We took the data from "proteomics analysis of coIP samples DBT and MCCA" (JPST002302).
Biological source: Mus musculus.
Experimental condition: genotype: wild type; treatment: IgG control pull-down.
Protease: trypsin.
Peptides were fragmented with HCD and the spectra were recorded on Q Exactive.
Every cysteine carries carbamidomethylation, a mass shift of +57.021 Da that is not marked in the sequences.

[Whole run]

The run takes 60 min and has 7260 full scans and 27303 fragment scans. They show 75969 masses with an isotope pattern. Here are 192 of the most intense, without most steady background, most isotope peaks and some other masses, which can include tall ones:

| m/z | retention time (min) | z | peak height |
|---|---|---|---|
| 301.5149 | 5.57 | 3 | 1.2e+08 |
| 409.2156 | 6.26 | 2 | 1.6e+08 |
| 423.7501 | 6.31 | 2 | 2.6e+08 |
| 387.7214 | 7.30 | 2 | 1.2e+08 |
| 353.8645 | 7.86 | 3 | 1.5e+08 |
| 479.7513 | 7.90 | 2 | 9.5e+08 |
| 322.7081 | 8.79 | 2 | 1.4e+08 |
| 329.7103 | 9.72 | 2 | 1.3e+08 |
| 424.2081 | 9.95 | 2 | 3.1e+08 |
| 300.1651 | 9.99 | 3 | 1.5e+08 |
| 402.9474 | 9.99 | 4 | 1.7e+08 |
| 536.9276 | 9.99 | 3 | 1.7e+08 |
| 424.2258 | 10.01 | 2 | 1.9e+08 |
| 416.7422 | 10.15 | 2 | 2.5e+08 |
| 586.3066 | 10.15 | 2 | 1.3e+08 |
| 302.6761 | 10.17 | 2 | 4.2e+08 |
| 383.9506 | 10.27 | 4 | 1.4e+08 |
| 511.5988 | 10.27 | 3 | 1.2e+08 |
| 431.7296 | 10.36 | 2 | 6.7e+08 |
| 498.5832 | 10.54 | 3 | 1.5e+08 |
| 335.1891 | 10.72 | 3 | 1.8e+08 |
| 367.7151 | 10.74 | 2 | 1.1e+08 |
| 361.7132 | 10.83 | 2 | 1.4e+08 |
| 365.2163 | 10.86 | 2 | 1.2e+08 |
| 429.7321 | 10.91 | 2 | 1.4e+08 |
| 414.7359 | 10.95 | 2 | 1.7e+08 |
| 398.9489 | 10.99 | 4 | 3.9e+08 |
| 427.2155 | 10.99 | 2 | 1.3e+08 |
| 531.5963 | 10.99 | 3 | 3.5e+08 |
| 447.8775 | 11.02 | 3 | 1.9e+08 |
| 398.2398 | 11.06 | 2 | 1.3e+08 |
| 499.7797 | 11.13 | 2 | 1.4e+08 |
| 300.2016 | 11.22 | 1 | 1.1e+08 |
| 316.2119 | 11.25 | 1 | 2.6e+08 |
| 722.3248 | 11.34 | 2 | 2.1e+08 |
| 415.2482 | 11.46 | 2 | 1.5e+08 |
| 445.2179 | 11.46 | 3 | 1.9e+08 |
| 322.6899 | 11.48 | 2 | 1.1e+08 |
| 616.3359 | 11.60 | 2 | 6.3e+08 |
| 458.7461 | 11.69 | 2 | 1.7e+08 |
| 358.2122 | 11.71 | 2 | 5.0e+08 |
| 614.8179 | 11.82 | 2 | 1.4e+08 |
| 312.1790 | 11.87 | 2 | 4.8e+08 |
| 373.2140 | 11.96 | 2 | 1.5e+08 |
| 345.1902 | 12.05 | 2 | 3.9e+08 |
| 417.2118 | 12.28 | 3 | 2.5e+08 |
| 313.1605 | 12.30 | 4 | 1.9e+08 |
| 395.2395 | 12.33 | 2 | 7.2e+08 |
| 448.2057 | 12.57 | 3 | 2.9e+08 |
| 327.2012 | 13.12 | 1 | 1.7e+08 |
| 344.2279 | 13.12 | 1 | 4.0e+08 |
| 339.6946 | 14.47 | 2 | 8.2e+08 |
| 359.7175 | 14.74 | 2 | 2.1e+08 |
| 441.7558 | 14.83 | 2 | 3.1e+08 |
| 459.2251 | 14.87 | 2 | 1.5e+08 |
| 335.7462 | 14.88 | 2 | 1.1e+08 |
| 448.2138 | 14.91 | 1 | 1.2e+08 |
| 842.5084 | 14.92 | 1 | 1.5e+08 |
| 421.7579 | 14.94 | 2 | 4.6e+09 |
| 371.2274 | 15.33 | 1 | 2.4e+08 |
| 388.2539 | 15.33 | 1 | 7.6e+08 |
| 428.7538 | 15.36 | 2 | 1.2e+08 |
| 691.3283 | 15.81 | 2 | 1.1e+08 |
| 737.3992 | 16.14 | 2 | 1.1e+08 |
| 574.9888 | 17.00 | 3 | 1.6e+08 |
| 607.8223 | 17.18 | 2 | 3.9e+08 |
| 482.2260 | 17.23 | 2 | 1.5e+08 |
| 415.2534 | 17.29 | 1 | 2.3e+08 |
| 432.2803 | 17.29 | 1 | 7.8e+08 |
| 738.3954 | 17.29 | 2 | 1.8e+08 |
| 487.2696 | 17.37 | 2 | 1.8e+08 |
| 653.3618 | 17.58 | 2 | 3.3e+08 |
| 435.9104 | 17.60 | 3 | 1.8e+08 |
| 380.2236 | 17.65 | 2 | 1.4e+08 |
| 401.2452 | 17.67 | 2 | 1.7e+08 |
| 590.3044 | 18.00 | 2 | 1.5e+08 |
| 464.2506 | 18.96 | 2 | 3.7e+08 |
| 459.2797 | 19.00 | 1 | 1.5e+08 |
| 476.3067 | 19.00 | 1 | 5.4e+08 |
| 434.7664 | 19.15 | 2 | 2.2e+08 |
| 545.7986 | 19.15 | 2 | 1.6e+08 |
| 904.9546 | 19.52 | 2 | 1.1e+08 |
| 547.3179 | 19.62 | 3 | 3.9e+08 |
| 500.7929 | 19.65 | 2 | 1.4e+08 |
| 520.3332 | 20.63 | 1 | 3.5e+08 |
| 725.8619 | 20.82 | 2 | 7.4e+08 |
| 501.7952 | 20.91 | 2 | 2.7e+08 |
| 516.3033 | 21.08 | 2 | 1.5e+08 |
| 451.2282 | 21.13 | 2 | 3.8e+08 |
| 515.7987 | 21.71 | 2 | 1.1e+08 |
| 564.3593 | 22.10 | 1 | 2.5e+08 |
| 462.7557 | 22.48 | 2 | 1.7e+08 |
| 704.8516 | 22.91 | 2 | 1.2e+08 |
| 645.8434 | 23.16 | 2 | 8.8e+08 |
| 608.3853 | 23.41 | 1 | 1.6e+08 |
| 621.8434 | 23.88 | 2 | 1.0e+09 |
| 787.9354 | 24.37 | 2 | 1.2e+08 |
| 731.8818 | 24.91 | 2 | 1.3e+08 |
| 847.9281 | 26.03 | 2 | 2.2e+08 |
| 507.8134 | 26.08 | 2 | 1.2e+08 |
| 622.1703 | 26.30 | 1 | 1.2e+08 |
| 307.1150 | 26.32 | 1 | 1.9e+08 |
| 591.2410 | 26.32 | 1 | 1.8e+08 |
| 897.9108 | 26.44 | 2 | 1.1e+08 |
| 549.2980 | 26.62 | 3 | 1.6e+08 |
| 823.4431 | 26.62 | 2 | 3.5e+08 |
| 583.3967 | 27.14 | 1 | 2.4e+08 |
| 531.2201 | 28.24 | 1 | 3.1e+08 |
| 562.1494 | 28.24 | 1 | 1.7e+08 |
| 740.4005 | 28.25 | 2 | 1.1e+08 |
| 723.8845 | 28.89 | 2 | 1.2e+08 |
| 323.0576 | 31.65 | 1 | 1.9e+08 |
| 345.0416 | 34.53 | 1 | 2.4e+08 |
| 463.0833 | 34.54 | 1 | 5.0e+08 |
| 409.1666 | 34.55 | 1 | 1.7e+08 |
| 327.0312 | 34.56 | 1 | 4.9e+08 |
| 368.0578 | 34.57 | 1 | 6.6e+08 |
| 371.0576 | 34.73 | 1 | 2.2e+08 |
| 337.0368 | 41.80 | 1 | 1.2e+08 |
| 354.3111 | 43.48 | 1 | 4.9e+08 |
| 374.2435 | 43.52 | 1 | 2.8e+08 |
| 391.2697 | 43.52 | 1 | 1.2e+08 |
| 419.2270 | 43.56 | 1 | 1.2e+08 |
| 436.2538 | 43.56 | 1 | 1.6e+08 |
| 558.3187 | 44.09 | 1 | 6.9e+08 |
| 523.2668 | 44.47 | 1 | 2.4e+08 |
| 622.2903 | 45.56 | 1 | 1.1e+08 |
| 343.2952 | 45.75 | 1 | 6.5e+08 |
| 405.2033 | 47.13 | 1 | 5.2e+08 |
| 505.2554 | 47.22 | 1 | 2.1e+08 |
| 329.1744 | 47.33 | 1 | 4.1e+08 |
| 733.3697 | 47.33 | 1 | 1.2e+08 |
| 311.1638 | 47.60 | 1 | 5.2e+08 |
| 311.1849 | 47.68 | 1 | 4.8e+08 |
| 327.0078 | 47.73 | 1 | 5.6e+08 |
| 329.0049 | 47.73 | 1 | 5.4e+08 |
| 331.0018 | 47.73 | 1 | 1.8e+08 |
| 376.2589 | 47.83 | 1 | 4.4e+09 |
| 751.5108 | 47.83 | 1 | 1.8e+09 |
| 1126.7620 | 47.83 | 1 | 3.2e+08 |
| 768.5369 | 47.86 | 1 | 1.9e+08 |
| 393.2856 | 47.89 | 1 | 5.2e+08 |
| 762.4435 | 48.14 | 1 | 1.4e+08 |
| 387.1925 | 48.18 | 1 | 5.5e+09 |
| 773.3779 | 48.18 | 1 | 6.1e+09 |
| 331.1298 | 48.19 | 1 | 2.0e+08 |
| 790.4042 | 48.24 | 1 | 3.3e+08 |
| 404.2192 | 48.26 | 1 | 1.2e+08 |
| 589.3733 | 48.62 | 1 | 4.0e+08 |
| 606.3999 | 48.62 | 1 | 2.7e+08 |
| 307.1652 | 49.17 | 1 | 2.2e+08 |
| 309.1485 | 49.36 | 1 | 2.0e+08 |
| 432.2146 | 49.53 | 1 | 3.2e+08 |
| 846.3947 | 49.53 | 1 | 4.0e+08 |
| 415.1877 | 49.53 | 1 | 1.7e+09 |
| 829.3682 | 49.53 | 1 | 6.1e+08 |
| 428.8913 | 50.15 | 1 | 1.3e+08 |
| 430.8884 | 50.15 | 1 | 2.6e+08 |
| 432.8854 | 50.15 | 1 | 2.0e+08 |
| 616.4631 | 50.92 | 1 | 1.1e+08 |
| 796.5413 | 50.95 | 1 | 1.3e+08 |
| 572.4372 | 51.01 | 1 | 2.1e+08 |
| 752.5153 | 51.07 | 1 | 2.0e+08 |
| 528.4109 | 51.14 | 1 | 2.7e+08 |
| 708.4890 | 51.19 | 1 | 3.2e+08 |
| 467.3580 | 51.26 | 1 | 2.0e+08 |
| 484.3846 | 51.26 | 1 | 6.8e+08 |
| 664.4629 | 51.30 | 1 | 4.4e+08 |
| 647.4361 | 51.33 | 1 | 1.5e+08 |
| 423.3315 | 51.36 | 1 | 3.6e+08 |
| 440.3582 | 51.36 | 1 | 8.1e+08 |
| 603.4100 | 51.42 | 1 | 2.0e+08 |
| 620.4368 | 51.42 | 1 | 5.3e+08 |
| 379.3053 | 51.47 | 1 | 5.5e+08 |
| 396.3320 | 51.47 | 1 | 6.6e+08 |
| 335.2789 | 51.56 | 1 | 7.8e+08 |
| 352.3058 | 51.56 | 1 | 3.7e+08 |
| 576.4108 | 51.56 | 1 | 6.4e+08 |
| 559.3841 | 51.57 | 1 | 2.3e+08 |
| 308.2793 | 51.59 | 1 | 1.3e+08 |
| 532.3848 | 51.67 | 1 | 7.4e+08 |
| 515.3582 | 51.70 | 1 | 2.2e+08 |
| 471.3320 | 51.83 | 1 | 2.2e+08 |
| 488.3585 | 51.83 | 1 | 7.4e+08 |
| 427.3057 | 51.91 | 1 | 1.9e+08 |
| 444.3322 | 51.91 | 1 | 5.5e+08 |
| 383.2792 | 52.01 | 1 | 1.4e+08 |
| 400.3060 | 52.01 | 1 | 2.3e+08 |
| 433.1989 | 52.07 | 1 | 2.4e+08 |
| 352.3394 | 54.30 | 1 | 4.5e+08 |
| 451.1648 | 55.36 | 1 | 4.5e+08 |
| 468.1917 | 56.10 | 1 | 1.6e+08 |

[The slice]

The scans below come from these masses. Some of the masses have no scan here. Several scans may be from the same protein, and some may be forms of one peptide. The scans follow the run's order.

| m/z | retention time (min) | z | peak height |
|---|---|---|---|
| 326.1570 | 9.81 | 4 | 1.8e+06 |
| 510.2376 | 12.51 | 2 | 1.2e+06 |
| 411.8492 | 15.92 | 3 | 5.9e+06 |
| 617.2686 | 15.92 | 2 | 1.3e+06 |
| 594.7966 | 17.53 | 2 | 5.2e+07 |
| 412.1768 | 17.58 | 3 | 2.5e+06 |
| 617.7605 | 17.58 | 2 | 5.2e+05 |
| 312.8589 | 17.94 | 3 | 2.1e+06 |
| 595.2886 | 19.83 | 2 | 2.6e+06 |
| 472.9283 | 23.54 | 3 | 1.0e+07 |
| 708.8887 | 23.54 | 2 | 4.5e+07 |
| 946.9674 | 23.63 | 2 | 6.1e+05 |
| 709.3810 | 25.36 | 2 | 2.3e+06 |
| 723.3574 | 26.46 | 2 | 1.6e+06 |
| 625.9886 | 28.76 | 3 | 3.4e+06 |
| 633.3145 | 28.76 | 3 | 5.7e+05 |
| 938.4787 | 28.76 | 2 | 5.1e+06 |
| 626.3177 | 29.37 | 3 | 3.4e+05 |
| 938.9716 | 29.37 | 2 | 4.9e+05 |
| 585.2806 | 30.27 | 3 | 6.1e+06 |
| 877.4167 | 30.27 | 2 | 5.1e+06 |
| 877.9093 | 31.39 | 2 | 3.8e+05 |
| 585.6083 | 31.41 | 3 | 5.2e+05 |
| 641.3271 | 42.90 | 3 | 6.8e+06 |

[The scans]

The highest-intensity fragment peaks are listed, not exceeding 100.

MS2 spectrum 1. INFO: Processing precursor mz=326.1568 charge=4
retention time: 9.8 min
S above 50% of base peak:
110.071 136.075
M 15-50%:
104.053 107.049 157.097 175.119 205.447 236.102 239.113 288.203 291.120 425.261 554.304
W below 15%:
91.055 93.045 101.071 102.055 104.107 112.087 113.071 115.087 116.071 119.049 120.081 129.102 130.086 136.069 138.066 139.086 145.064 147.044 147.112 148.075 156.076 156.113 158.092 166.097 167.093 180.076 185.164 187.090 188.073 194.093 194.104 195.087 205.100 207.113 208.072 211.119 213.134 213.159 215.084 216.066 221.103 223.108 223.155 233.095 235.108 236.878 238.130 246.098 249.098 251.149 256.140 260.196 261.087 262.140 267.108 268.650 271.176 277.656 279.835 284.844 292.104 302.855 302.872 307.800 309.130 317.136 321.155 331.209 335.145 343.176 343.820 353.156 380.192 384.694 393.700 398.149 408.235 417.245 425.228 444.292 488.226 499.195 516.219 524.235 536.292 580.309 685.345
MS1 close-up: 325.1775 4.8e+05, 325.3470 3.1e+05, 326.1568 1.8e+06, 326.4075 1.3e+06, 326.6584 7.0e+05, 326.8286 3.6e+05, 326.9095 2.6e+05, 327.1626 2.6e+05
Candidates: {"HTNYTMEHIR": "uncertain, 50%", "HTNYTMEHLR": "uncertain, 50%"}
Interpreted peaks for the first candidate: 136.075 imm(Y) | 110.071 imm(H) | 554.304 y4 | 175.119 y1 | 425.261 y3 | 288.203 y2 | 239.113 b2 | 104.053 imm(M) | 205.100 internal TM-CO | 233.095 internal TM | 353.156 b3 | 213.134 y3++ | 249.098 internal EH-H2O | 268.650 y4-H2O++ | 221.103 b2-H2O | 343.176 y5++ | 685.345 y5 | 267.108 internal EH | 536.292 y4-H2O | 271.176 y2-NH3 | 158.092 y1-NH3 | 261.087 internal ME | 102.055 imm(E) | 251.149 internal HI | 223.155 internal HI-CO | 335.145 b3-H2O | 408.235 y3-NH3 | 215.084 internal TM-H2O | 211.119 a2 | 393.700 y6++ | 488.226 a4 | 516.219 b4 | 398.149 internal MEH | 380.192 internal EHI | 277.656 y4++ | 384.694 y6-H2O++ | 112.087 imm(R-NH3) | 499.195 b4-NH3

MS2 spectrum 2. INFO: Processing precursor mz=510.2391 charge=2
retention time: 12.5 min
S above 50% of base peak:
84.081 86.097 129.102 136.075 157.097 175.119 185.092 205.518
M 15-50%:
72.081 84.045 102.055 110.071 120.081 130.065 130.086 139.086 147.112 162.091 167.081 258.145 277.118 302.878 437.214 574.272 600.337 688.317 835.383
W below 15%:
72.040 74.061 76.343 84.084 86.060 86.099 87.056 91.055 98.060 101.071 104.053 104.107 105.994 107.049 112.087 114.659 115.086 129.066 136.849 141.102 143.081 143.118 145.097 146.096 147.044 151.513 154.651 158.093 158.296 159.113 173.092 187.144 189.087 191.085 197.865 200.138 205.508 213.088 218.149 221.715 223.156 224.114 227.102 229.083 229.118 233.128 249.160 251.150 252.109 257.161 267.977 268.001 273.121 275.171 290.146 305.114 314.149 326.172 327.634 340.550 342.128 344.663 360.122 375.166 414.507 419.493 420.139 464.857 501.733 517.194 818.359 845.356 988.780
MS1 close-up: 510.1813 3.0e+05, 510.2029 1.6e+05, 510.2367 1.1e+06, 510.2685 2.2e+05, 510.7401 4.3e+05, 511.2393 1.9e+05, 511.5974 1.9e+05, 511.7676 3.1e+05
Candidates: {"(+26)-ASFNHFDR": "favoured, 80%"}
Interpreted peaks: 157.097 a2 | 175.119 y1 | 185.092 b2 | 110.071 imm(H) | 120.081 imm(F) | 688.317 y5 | 835.383 y6 | 167.081 b2-H2O | 574.272 y4 | 437.214 y3 | 314.149 b3-H2O | 112.087 imm(R-NH3) | 290.146 y2 | 87.056 imm(N) | 158.093 y1-NH3 | 273.121 y2-NH3 | 845.356 b7 | 818.359 y6-NH3 | 98.060 b1 | 344.663 y5++

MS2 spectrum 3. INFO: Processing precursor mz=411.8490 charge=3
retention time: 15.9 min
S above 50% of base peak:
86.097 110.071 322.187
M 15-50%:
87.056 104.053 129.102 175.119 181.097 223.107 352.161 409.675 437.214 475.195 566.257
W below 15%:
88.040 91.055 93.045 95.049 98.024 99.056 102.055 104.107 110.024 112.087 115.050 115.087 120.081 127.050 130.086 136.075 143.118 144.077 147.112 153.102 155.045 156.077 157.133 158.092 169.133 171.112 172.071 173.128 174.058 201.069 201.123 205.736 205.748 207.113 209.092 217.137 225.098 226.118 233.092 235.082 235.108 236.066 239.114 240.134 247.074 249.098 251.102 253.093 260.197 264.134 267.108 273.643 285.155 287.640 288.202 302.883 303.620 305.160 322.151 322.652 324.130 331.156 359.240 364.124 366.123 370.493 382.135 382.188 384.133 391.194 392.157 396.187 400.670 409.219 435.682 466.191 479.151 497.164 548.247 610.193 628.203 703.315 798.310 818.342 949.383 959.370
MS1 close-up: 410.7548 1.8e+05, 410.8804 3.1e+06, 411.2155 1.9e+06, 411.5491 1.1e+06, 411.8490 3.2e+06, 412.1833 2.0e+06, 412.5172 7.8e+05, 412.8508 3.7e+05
Candidates: {"NGLMDHEDFR": "secure, 99%"}
Interpreted peaks: 322.187 y2 | 110.071 imm(H) | 86.097 imm(L/I) | 352.161 y5++ | 566.257 y4 | 475.195 y7++ | 437.214 y3 | 104.053 imm(M) | 87.056 a1 | 175.119 y1 | 409.675 y6++ | 703.315 y5 | 818.342 y6 | 382.135 internal DHE | 143.118 internal GL-CO | 120.081 imm(F) | 253.093 internal DH | 144.077 a2 | 172.071 b2 | 466.191 y7-H2O++ | 497.164 internal DHED | 384.133 internal MDH | 267.108 internal HE | 88.040 imm(D) | 400.670 y6-H2O++ | 102.055 imm(E) | 949.383 y7 | 155.045 b2-NH3 | 158.092 y1-NH3 | 225.098 internal DH-CO | 305.160 y2-NH3 | 247.074 internal MD | 364.124 internal DHE-H2O | 112.087 imm(R-NH3) | 239.114 internal HE-CO | 171.112 internal GL | 285.155 b3 | 249.098 internal HE-H2O | 548.247 y4-H2O

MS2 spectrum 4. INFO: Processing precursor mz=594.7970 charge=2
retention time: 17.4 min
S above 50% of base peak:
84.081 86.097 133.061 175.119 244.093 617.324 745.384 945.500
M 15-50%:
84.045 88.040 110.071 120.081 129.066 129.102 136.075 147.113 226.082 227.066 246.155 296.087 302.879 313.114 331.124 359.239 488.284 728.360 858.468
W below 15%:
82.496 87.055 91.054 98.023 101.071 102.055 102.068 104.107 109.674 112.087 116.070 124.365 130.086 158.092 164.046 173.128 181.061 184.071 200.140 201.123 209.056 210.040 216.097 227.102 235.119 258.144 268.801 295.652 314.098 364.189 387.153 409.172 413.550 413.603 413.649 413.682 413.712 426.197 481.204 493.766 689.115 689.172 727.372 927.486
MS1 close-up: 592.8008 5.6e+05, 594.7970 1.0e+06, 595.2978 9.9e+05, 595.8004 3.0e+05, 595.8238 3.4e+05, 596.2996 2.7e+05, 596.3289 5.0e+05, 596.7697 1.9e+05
Candidates: {"DQSLQEELAR": "secure, 99%"}
Interpreted peaks: 945.500 y8 | 244.093 b2 | 86.097 imm(L/I) | 745.384 y6 | 617.324 y5 | 175.119 y1 | 313.114 b3-H2O | 227.066 b2-NH3 | 858.468 y7 | 488.284 y4 | 331.124 b3 | 84.045 imm(E-H2O) | 88.040 a1 | 226.082 b2-H2O | 246.155 y2 | 359.239 y3 | 728.360 y6-NH3 | 158.092 y1-NH3 | 314.098 b3-NH3 | 727.372 y6-H2O | 101.071 imm(Q) | 173.128 internal SL-CO | 426.197 b4-H2O | 102.055 imm(E) | 201.123 internal SL | 112.087 imm(R-NH3) | 216.097 a2 | 927.486 y8-H2O | 387.153 internal QEE | 364.189 y6-H2O++

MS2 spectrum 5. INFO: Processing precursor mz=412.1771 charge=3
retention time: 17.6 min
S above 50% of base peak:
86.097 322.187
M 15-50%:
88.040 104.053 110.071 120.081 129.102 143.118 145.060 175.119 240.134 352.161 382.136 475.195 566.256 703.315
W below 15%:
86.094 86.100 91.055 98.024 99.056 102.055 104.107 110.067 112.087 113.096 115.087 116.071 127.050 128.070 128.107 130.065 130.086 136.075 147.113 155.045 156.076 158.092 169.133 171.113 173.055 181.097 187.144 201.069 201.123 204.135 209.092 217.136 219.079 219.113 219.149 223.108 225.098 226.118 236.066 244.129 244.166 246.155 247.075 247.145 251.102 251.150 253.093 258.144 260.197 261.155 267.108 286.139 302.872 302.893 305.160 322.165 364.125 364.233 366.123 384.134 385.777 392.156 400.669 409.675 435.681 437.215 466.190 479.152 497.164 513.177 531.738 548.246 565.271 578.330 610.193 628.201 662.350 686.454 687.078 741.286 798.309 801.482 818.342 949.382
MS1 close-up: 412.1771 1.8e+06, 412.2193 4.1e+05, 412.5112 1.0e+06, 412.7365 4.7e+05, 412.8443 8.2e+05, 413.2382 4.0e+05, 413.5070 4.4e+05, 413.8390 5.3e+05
Against scan 3, the neutral mass is about 0.98 Da heavier. The peaks in common include that scan's y3, y4, y5, y5++, y6, y6++, y7 and y7++. Shifted by that mass: that scan's b2 to 173.055, b3 to 286.139.
Candidates: {"N(deam)GLMDHEDFR": "secure, 98%"}
Interpreted peaks: 322.187 y2 | 86.097 imm(L/I) | 110.071 imm(H) | 120.081 imm(F) | 352.161 y5++ | 104.053 imm(M) | 566.256 y4 | 88.040 a1 | 175.119 y1 | 143.118 internal GL-CO | 475.195 y7++ | 145.060 a2 | 703.315 y5 | 382.136 internal DHE | 818.342 y6 | 409.675 y6++ | 253.093 internal DH | 437.215 y3 | 173.055 b2 | 497.164 internal DHED | 158.092 y1-NH3 | 384.134 internal MDH | 400.669 y6-H2O++ | 364.125 internal DHE-H2O | 305.160 y2-NH3 | 102.055 imm(E) | 466.190 y7-H2O++ | 219.079 internal MD-CO | 171.113 internal GL | 949.382 y7 | 225.098 internal DH-CO | 112.087 imm(R-NH3) | 219.113 y3++ | 258.144 a3 | 531.738 y8++ | 267.108 internal HE | 155.045 b2-H2O | 247.075 internal MD | 286.139 b3 | 798.309 b7 | 548.246 y4-H2O | 513.177 internal MDHE

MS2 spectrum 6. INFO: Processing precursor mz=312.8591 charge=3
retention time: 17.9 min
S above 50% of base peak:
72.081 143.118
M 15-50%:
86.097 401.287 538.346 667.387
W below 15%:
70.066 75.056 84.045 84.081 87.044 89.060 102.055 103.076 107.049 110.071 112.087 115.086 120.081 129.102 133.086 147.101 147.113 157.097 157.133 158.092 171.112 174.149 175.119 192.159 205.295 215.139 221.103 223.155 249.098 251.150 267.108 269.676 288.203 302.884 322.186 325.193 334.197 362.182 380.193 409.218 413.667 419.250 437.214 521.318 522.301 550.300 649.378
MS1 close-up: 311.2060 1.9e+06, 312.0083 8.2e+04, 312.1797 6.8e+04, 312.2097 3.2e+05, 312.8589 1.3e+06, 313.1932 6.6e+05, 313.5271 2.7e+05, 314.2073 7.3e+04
Candidates: {"VGIEHLLR": "secure, 99%"}
Interpreted peaks: 72.081 imm(V) | 143.118 internal GI-CO | 86.097 imm(L/I) | 667.387 y5 | 538.346 y4 | 401.287 y3 | 175.119 y1 | 110.071 imm(H) | 171.112 internal GI | 288.203 y2 | 269.676 y4++ | 249.098 internal EH-H2O | 102.055 imm(E) | 267.108 internal EH | 362.182 internal IEH-H2O | 380.193 internal IEH | 419.250 y7++ | 334.197 y5++ | 129.102 a2 | 251.150 internal HL | 437.214 internal GIEH | 84.045 imm(E-H2O) | 157.097 b2 | 158.092 y1-NH3 | 112.087 imm(R-NH3) | 223.155 internal HL-CO | 521.318 y4-NH3

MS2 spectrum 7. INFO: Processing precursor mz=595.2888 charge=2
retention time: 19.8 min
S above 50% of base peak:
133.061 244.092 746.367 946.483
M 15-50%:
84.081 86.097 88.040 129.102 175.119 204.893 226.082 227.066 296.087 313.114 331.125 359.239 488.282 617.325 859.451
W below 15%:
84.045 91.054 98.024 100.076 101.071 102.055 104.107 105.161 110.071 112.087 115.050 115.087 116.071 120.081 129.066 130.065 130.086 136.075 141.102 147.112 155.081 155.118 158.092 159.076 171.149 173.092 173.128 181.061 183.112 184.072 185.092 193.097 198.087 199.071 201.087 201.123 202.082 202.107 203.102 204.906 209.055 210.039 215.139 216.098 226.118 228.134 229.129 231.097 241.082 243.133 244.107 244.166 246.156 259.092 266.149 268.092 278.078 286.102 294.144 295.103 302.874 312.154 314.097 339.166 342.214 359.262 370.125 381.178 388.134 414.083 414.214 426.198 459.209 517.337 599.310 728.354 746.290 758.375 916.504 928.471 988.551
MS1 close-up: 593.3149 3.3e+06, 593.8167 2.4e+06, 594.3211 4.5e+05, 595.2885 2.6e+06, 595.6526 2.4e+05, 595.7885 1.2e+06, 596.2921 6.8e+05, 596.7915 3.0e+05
Compared with scan 4, the neutral mass is about 0.98 Da heavier. Recurring here: scan 4's b2, b3, y1, y2, y3, y4 and y5. Shifted by that mass: that scan's y6 to 746.367, y7 to 859.451, y8 to 946.483.
Candidates: {"DQSLQ(deam)EELAR": "secure, 99%"}
Interpreted peaks: 946.483 y8 | 244.092 b2 | 746.367 y6 | 86.097 imm(L/I) | 617.325 y5 | 859.451 y7 | 175.119 y1 | 313.114 b3-H2O | 227.066 b2-NH3 | 88.040 a1 | 488.282 y4 | 331.125 b3 | 359.239 y3 | 226.082 b2-H2O | 728.354 y6-H2O | 173.128 internal SL-CO | 246.156 y2 | 84.045 imm(E-H2O) | 102.055 imm(E) | 314.097 b3-NH3 | 216.098 a2 | 201.123 internal SL | 158.092 y1-NH3 | 101.071 imm(Q) | 243.133 internal LQ(deam) | 928.471 y8-H2O | 215.139 internal LQ(deam)-CO | 183.112 internal SL-H2O | 599.310 y5-H2O | 241.082 internal Q(deam)E-H2O | 229.129 y2-NH3 | 388.134 internal Q(deam)EE | 426.198 b4-H2O | 259.092 internal Q(deam)E | 459.209 internal SLQ(deam)E | 231.097 internal Q(deam)E-CO | 342.214 y3-NH3 | 112.087 imm(R-NH3) | 370.125 internal Q(deam)EE-H2O

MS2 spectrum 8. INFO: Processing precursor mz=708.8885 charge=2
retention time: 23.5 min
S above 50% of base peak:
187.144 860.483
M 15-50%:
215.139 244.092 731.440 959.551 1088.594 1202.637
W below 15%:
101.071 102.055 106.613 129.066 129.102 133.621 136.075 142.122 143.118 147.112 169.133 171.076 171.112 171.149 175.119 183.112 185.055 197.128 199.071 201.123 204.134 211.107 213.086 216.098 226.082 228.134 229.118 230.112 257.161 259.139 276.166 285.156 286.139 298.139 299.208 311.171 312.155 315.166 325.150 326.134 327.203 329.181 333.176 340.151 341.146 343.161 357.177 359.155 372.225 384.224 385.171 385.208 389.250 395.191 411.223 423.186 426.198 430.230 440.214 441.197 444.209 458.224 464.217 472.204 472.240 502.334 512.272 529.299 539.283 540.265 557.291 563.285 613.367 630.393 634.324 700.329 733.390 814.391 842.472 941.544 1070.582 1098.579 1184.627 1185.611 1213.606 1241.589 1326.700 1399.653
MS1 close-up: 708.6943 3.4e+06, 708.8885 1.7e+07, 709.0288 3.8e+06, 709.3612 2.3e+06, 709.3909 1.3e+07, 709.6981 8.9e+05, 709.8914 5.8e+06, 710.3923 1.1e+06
Candidates: {"TINEVETQILTR": "secure, 99%"}
Interpreted peaks: 187.144 a2 | 860.483 y7 | 1202.637 y10 | 959.551 y8 | 244.092 internal NE | 731.440 y6 | 215.139 b2 | 1088.594 y9 | 228.134 internal IN | 343.161 internal NEV | 216.098 internal NE-CO | 329.181 b3 | 389.250 y3 | 458.224 b4 | 175.119 y1 | 276.166 y2 | 226.082 internal NE-H2O | 502.334 y4 | 630.393 y5 | 101.071 imm(Q) | 1185.611 y10-NH3 | 842.472 y7-H2O | 201.123 internal EV-CO | 229.118 internal EV | 1070.582 y9-H2O | 325.150 internal NEV-H2O | 441.197 b4-NH3 | 440.214 b4-H2O | 102.055 imm(E) | 357.177 internal INE | 1184.627 y10-H2O | 430.230 a4 | 312.155 b3-NH3 | 941.544 y8-H2O | 197.128 b2-H2O | 359.155 internal ETQ | 472.204 internal NEVE | 259.139 y2-NH3 | 311.171 b3-H2O | 539.283 b5-H2O | 613.367 y5-NH3 | 557.291 b5 | 529.299 a5 | 372.225 y3-NH3 | 341.146 internal ETQ-H2O | 230.112 internal TQ | 211.107 internal EV-H2O | 472.240 internal ETQI | 540.265 b5-NH3

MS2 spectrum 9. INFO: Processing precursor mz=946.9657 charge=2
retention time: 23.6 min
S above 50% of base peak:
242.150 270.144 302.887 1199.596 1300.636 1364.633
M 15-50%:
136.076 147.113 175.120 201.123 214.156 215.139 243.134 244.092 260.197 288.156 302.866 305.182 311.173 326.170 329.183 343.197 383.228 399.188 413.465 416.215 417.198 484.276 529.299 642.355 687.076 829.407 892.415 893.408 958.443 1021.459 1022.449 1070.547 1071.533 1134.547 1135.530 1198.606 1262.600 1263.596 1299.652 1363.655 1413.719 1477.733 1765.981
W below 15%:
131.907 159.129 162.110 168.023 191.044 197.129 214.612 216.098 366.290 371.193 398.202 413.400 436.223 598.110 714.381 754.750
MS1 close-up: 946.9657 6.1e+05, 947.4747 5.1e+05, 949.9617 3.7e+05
Candidates: {"SSIQITGALEDQM(ox)NQ(deam)LK": "outside chance, 35%", "SSIQITGALEDQM(ox)N(deam)QLK": "outside chance, 35%", "SSIQITGALEDQ(deam)M(ox)NQLK": "outside chance, 30%"}
Interpreted peaks for the first candidate: 270.144 b3-H2O | 1364.633 y12 | 242.150 internal GAL | 1300.636 y12-CH4SO | 1199.596 y11-CH4SO | 1263.596 y11 | 416.215 b4 | 288.156 b3 | 1022.449 y8 | 893.408 y7 | 1477.733 y13 | 1135.530 y9 | 147.113 y1 | 829.407 y7-CH4SO | 343.197 internal QIT | 1413.719 y13-CH4SO | 260.197 y2 | 399.188 b4-NH3 | 1071.533 y9-CH4SO | 311.173 internal SIQ-H2O | 329.183 internal SIQ | 529.299 b5 | 714.381 y6-CH4SO | 398.202 b4-H2O | 371.193 internal GALE

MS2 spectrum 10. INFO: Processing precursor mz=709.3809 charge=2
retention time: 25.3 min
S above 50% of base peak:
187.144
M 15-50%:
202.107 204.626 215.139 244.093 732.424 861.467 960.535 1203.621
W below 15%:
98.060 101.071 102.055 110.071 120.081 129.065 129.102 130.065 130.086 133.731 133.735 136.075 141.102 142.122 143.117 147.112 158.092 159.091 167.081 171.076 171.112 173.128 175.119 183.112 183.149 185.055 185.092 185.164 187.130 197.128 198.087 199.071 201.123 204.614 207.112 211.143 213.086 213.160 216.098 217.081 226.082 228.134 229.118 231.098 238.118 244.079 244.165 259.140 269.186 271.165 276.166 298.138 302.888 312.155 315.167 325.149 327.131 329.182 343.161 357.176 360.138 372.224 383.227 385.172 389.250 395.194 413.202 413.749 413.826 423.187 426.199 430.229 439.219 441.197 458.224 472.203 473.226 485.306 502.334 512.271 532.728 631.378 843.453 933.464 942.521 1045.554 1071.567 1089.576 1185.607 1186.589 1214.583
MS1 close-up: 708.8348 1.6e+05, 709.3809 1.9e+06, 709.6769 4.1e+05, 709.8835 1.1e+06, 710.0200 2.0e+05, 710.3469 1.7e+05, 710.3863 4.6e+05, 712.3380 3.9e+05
Relative to scan 8, this peptide measures about 0.98 Da heavier. The peaks in common include scan 8's b2, b3, b4, y1, y2, y3 and y4. Shifted by that mass: that scan's y5 to 631.378, y6 to 732.424, y7 to 861.467, y8 to 960.535, y9 to 1089.576.
Candidates: {"TINEVETQ(deam)ILTR": "secure, 99%"}
Interpreted peaks: 187.144 a2 | 861.467 y7 | 1203.621 y10 | 960.535 y8 | 244.093 internal NE | 732.424 y6 | 215.139 b2 | 1089.576 y9 | 216.098 internal NE-CO | 329.182 b3 | 502.334 y4 | 175.119 y1 | 343.161 internal NEV | 458.224 b4 | 226.082 internal NE-H2O | 389.250 y3 | 631.378 y5 | 1186.589 y10-NH3 | 276.166 y2 | 843.453 y7-H2O | 201.123 internal EV-CO | 228.134 internal IN | 229.118 internal EV | 102.055 imm(E) | 441.197 b4-NH3 | 231.098 internal ET | 325.149 internal NEV-H2O | 312.155 b3-NH3 | 1071.567 y9-H2O | 197.128 b2-H2O | 357.176 internal INE | 213.086 internal ET-H2O | 372.224 y3-NH3 | 473.226 internal ETQ(deam)I | 472.203 internal NEVE | 942.521 y8-H2O | 1185.607 y10-H2O | 485.306 y4-NH3 | 430.229 a4 | 360.138 internal ETQ(deam) | 158.092 y1-NH3 | 259.140 y2-NH3

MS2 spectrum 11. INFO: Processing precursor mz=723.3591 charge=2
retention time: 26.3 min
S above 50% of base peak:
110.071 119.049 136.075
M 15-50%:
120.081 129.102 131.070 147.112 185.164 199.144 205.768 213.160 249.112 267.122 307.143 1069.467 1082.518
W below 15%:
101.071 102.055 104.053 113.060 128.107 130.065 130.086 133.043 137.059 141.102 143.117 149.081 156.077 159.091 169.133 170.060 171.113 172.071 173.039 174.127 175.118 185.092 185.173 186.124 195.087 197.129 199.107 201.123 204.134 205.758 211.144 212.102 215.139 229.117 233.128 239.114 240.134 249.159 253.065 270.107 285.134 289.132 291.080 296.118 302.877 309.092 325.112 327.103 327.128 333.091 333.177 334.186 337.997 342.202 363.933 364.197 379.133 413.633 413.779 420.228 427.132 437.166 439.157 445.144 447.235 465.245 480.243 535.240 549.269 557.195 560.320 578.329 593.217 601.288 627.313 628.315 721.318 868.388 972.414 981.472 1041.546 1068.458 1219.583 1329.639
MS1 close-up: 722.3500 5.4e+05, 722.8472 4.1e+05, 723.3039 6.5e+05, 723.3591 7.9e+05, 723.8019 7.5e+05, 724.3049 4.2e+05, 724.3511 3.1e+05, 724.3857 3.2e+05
Candidates: {"(+26)-SLHTLFGDELCK": "favoured, 65%"}
Interpreted peaks: 110.071 imm(H) | 129.102 y1-H2O | 307.143 y2 | 1082.518 y9 | 147.112 y1 | 120.081 imm(F) | 199.144 a2 | 364.197 b3 | 130.086 y1-NH3 | 868.388 y7 | 465.245 b4 | 133.043 imm(C(cam)) | 721.318 y6 | 549.269 y4 | 601.288 y10-H2O++ | 981.472 y8 | 102.055 imm(E) | 578.329 b5 | 560.320 b5-H2O | 447.235 b4-H2O | 420.228 y3 | 1219.583 y10 | 289.132 y2-H2O

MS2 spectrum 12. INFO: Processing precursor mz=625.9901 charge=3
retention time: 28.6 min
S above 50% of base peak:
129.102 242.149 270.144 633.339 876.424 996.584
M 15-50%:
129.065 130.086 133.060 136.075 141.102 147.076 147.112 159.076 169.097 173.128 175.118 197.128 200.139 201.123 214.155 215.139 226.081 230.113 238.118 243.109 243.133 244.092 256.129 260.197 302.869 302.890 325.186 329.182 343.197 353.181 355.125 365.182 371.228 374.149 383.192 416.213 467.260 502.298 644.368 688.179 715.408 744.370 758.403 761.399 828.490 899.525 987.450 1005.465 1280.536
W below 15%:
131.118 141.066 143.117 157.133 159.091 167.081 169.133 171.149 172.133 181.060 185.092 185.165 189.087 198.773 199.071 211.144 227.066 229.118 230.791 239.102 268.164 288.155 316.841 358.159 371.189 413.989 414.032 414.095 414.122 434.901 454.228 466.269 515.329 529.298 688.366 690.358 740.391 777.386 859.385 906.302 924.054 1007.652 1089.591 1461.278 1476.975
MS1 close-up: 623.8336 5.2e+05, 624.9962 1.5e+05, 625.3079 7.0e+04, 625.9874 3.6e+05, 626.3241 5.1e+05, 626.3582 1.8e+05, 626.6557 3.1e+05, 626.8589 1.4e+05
Candidates: {"SSIQITGALEDQMNQLK": "secure, 99%"}
Interpreted peaks: 876.424 y7 | 270.144 b3-H2O | 242.149 internal GAL | 633.339 y5 | 129.102 y1-H2O | 502.298 y4 | 147.112 y1 | 130.086 y1-NH3 | 1005.465 y8 | 416.213 b4 | 744.370 y6-NH3 | 260.197 y2 | 761.399 y6 | 343.197 internal QIT | 374.149 internal QMN | 987.450 y8-H2O | 758.403 b8 | 230.113 internal TGA | 371.228 y3-NH3 | 329.182 internal SIQ | 147.076 a2 | 325.186 internal QIT-H2O | 529.298 b5 | 740.391 b8-H2O | 358.159 internal LED | 288.155 b3 | 371.189 internal GALE

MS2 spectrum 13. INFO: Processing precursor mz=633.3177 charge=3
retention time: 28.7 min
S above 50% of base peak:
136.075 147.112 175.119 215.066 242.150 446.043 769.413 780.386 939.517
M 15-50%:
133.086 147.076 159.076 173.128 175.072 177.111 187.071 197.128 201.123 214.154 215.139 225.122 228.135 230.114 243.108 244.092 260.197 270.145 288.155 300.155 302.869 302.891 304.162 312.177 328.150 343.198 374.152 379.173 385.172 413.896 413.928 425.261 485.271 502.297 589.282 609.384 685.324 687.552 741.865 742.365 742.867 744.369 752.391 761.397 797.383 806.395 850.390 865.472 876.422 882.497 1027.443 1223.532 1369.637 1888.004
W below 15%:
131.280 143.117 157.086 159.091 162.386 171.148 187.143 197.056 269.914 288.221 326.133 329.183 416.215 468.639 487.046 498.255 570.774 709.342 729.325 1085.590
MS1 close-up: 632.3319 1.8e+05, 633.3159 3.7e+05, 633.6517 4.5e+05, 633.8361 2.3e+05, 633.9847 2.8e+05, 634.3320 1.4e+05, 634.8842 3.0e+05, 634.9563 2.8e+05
Relative to scan 12, this peptide measures about 21.98 Da heavier. Shared peaks include scan 12's b3, b4, y1, y2, y4, y6 and y7. Shifted by that mass: that scan's y8 to 1027.443.
Candidates: {"SSIQITGALEDQMNQLK plus a sodium ion in place of a proton (+21.982 Da), site not determined": "probable, 90%"}
Interpreted peaks: 242.150 internal GAL | 147.112 y1 | 270.145 b3-H2O | 147.076 a2 | 685.324 y12++ | 260.197 y2 | 876.422 y7 | 1369.637 y12 | 502.297 y4 | 742.867 y13++ 2nd isotope | 797.383 y14-NH3++ | 175.072 b2 | 742.365 y13++ isotope | 761.397 y6 | 1027.443 y8 | 230.114 internal TGA | 288.155 b3 | 744.369 y6-NH3 | 741.865 y13++ | 343.198 internal QIT | 374.152 internal QMN | 485.271 y4-NH3 | 329.183 internal SIQ | 570.774 y9++ | 416.215 b4

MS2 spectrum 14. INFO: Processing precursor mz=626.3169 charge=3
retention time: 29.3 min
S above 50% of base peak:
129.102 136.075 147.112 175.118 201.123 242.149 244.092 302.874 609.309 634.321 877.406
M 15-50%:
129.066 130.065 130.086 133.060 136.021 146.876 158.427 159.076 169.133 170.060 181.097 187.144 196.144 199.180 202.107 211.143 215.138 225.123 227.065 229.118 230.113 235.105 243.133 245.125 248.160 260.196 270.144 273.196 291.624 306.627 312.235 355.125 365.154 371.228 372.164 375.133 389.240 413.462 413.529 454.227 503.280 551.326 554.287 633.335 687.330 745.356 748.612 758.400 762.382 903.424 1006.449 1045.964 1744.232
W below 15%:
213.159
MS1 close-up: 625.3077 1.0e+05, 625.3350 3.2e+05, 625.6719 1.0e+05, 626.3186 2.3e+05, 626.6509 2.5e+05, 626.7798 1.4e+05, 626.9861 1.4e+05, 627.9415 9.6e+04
Against scan 12, the neutral mass is about 0.98 Da heavier. The peaks in common include that scan's b8, y1 and y2. Shifted by that mass: scan 12's y4 to 503.280, y5 to 634.321, y6 to 762.382, y7 to 877.406, y8 to 1006.449.
Candidates: {"SSIQITGALEDQMNQ(deam)LK": "probable, 95%"}
Interpreted peaks: 147.112 y1 | 877.406 y7 | 129.102 y1-H2O | 242.149 internal GAL | 634.321 y5 | 270.144 b3-H2O | 1006.449 y8 | 375.133 internal DQM | 130.086 y1-NH3 | 230.113 internal TGA | 503.280 y4 | 260.196 y2 | 758.400 b8 | 762.382 y6 | 371.228 y3-H2O | 389.240 y3 | 745.356 y6-NH3

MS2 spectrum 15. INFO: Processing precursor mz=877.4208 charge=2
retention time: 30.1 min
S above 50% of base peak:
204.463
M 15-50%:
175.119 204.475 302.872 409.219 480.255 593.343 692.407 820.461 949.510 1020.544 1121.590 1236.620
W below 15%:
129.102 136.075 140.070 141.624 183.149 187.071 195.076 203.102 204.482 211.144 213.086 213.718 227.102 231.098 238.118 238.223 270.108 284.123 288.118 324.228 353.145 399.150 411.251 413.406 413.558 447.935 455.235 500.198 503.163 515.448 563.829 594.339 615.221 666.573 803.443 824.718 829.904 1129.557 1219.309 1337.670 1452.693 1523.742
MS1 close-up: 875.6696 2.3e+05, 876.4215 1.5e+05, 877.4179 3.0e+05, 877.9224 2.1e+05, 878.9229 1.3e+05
Candidates: {"ETADTDTAEQVIASFR": "probable, 90%"}
Interpreted peaks: 949.510 y8 | 1236.620 y11 | 1020.544 y9 | 593.343 y5 | 480.255 y4 | 1121.590 y10 | 409.219 y3 | 820.461 y7 | 692.407 y6 | 175.119 y1 | 213.086 b2-H2O | 399.150 b4-H2O | 500.198 b5-H2O | 1337.670 y12 | 1452.693 y13 | 284.123 b3-H2O | 1523.742 y14 | 288.118 internal TAD | 270.108 internal TAD-H2O | 203.102 a2 | 187.071 internal AD | 803.443 y7-NH3 | 615.221 b6-H2O | 231.098 b2

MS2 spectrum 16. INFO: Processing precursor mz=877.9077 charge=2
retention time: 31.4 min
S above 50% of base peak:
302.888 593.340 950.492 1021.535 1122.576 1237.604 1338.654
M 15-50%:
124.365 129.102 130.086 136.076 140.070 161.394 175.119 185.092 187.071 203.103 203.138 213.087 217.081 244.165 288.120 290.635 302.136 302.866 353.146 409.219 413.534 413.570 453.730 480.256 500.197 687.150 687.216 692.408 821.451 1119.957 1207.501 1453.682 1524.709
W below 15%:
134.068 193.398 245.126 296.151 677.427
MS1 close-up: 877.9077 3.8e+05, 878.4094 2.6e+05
Against scan 15, this peptide measures about 0.97 Da heavier. Recurring here: that scan's y1, y3, y4, y5 and y6. Shifted by that mass: that scan's y7 to 821.451, y8 to 950.492, y9 to 1021.535, y10 to 1122.576, y11 to 1237.604.
Candidates: {"ETADTDTAEQ(deam)VIASFR": "secure, 99%"}
Interpreted peaks: 950.492 y8 | 1122.576 y10 | 1237.604 y11 | 1021.535 y9 | 593.340 y5 | 1338.654 y12 | 692.408 y6 | 480.256 y4 | 821.451 y7 | 409.219 y3 | 500.197 b5-H2O | 1453.682 y13 | 213.087 b2-H2O | 175.119 y1 | 203.103 a2 | 1524.709 y14 | 288.120 internal TAD | 187.071 internal AD | 217.081 internal DT | 302.136 b3

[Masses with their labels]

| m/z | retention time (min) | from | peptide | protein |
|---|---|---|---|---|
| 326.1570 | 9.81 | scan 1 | HTNYTMEHIR (I or L uncertain) | Actn2 (or a close relative) |
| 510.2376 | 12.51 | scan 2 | (+26)-ASFNHFDR (uncertain) | Actn2 (or a close relative), if the peptide is right |
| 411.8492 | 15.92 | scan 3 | NGLMDHEDFR | Actn2 |
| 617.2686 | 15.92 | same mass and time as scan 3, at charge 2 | NGLMDHEDFR | Actn2 |
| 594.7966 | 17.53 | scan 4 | DQSLQEELAR | Actn2 |
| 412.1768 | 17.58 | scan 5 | N(deam)GLMDHEDFR | Actn2 |
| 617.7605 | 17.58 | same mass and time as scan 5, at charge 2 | N(deam)GLMDHEDFR | Actn2 |
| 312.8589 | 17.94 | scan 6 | VGIEHLLR | Col6a3 |
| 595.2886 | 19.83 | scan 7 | DQSLQ(deam)EELAR | Actn2 |
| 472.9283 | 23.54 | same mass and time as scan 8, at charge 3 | TINEVETQILTR | Actn2 |
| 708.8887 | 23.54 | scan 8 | TINEVETQILTR | Actn2 |
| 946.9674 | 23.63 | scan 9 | SSIQITGALEDQM(ox)NQ(deam)LK (site uncertain) | Actn2 |
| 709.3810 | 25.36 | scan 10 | TINEVETQ(deam)ILTR | Actn2 |
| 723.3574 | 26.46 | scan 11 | (+26)-SLHTLFGDELCK (uncertain) | ALB of Bos taurus, a contaminant, if the peptide is right |
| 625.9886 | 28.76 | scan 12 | SSIQITGALEDQMNQLK | Actn2 |
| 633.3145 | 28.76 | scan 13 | SSIQITGALEDQMNQLK + a sodium ion in place of a proton (+21.982 Da) (site open) | Actn2 |
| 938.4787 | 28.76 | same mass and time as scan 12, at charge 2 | SSIQITGALEDQMNQLK | Actn2 |
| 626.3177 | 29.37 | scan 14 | SSIQITGALEDQMNQ(deam)LK | Actn2 |
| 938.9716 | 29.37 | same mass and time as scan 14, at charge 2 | SSIQITGALEDQMNQ(deam)LK | Actn2 |
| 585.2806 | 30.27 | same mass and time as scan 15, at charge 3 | ETADTDTAEQVIASFR | Actn2 |
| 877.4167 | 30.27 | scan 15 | ETADTDTAEQVIASFR | Actn2 |
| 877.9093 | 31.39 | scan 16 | ETADTDTAEQ(deam)VIASFR | Actn2 |
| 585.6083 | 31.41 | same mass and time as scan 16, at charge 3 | ETADTDTAEQ(deam)VIASFR | Actn2 |
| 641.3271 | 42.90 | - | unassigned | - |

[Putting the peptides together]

- Scans 1, 3, 4, 5, 7, 8, 9, 10, 12, 13, 14, 15 and 16: 6 peptides of Alpha-actinin-2 (Actn2, Q9JI91). These scans cover residues 622-631, 663-679, 712-721, 734-745, 770-779 and 821-836 of its 894 residues. 1 of the peptides could also come from a close relative. Scan 2 may belong here too.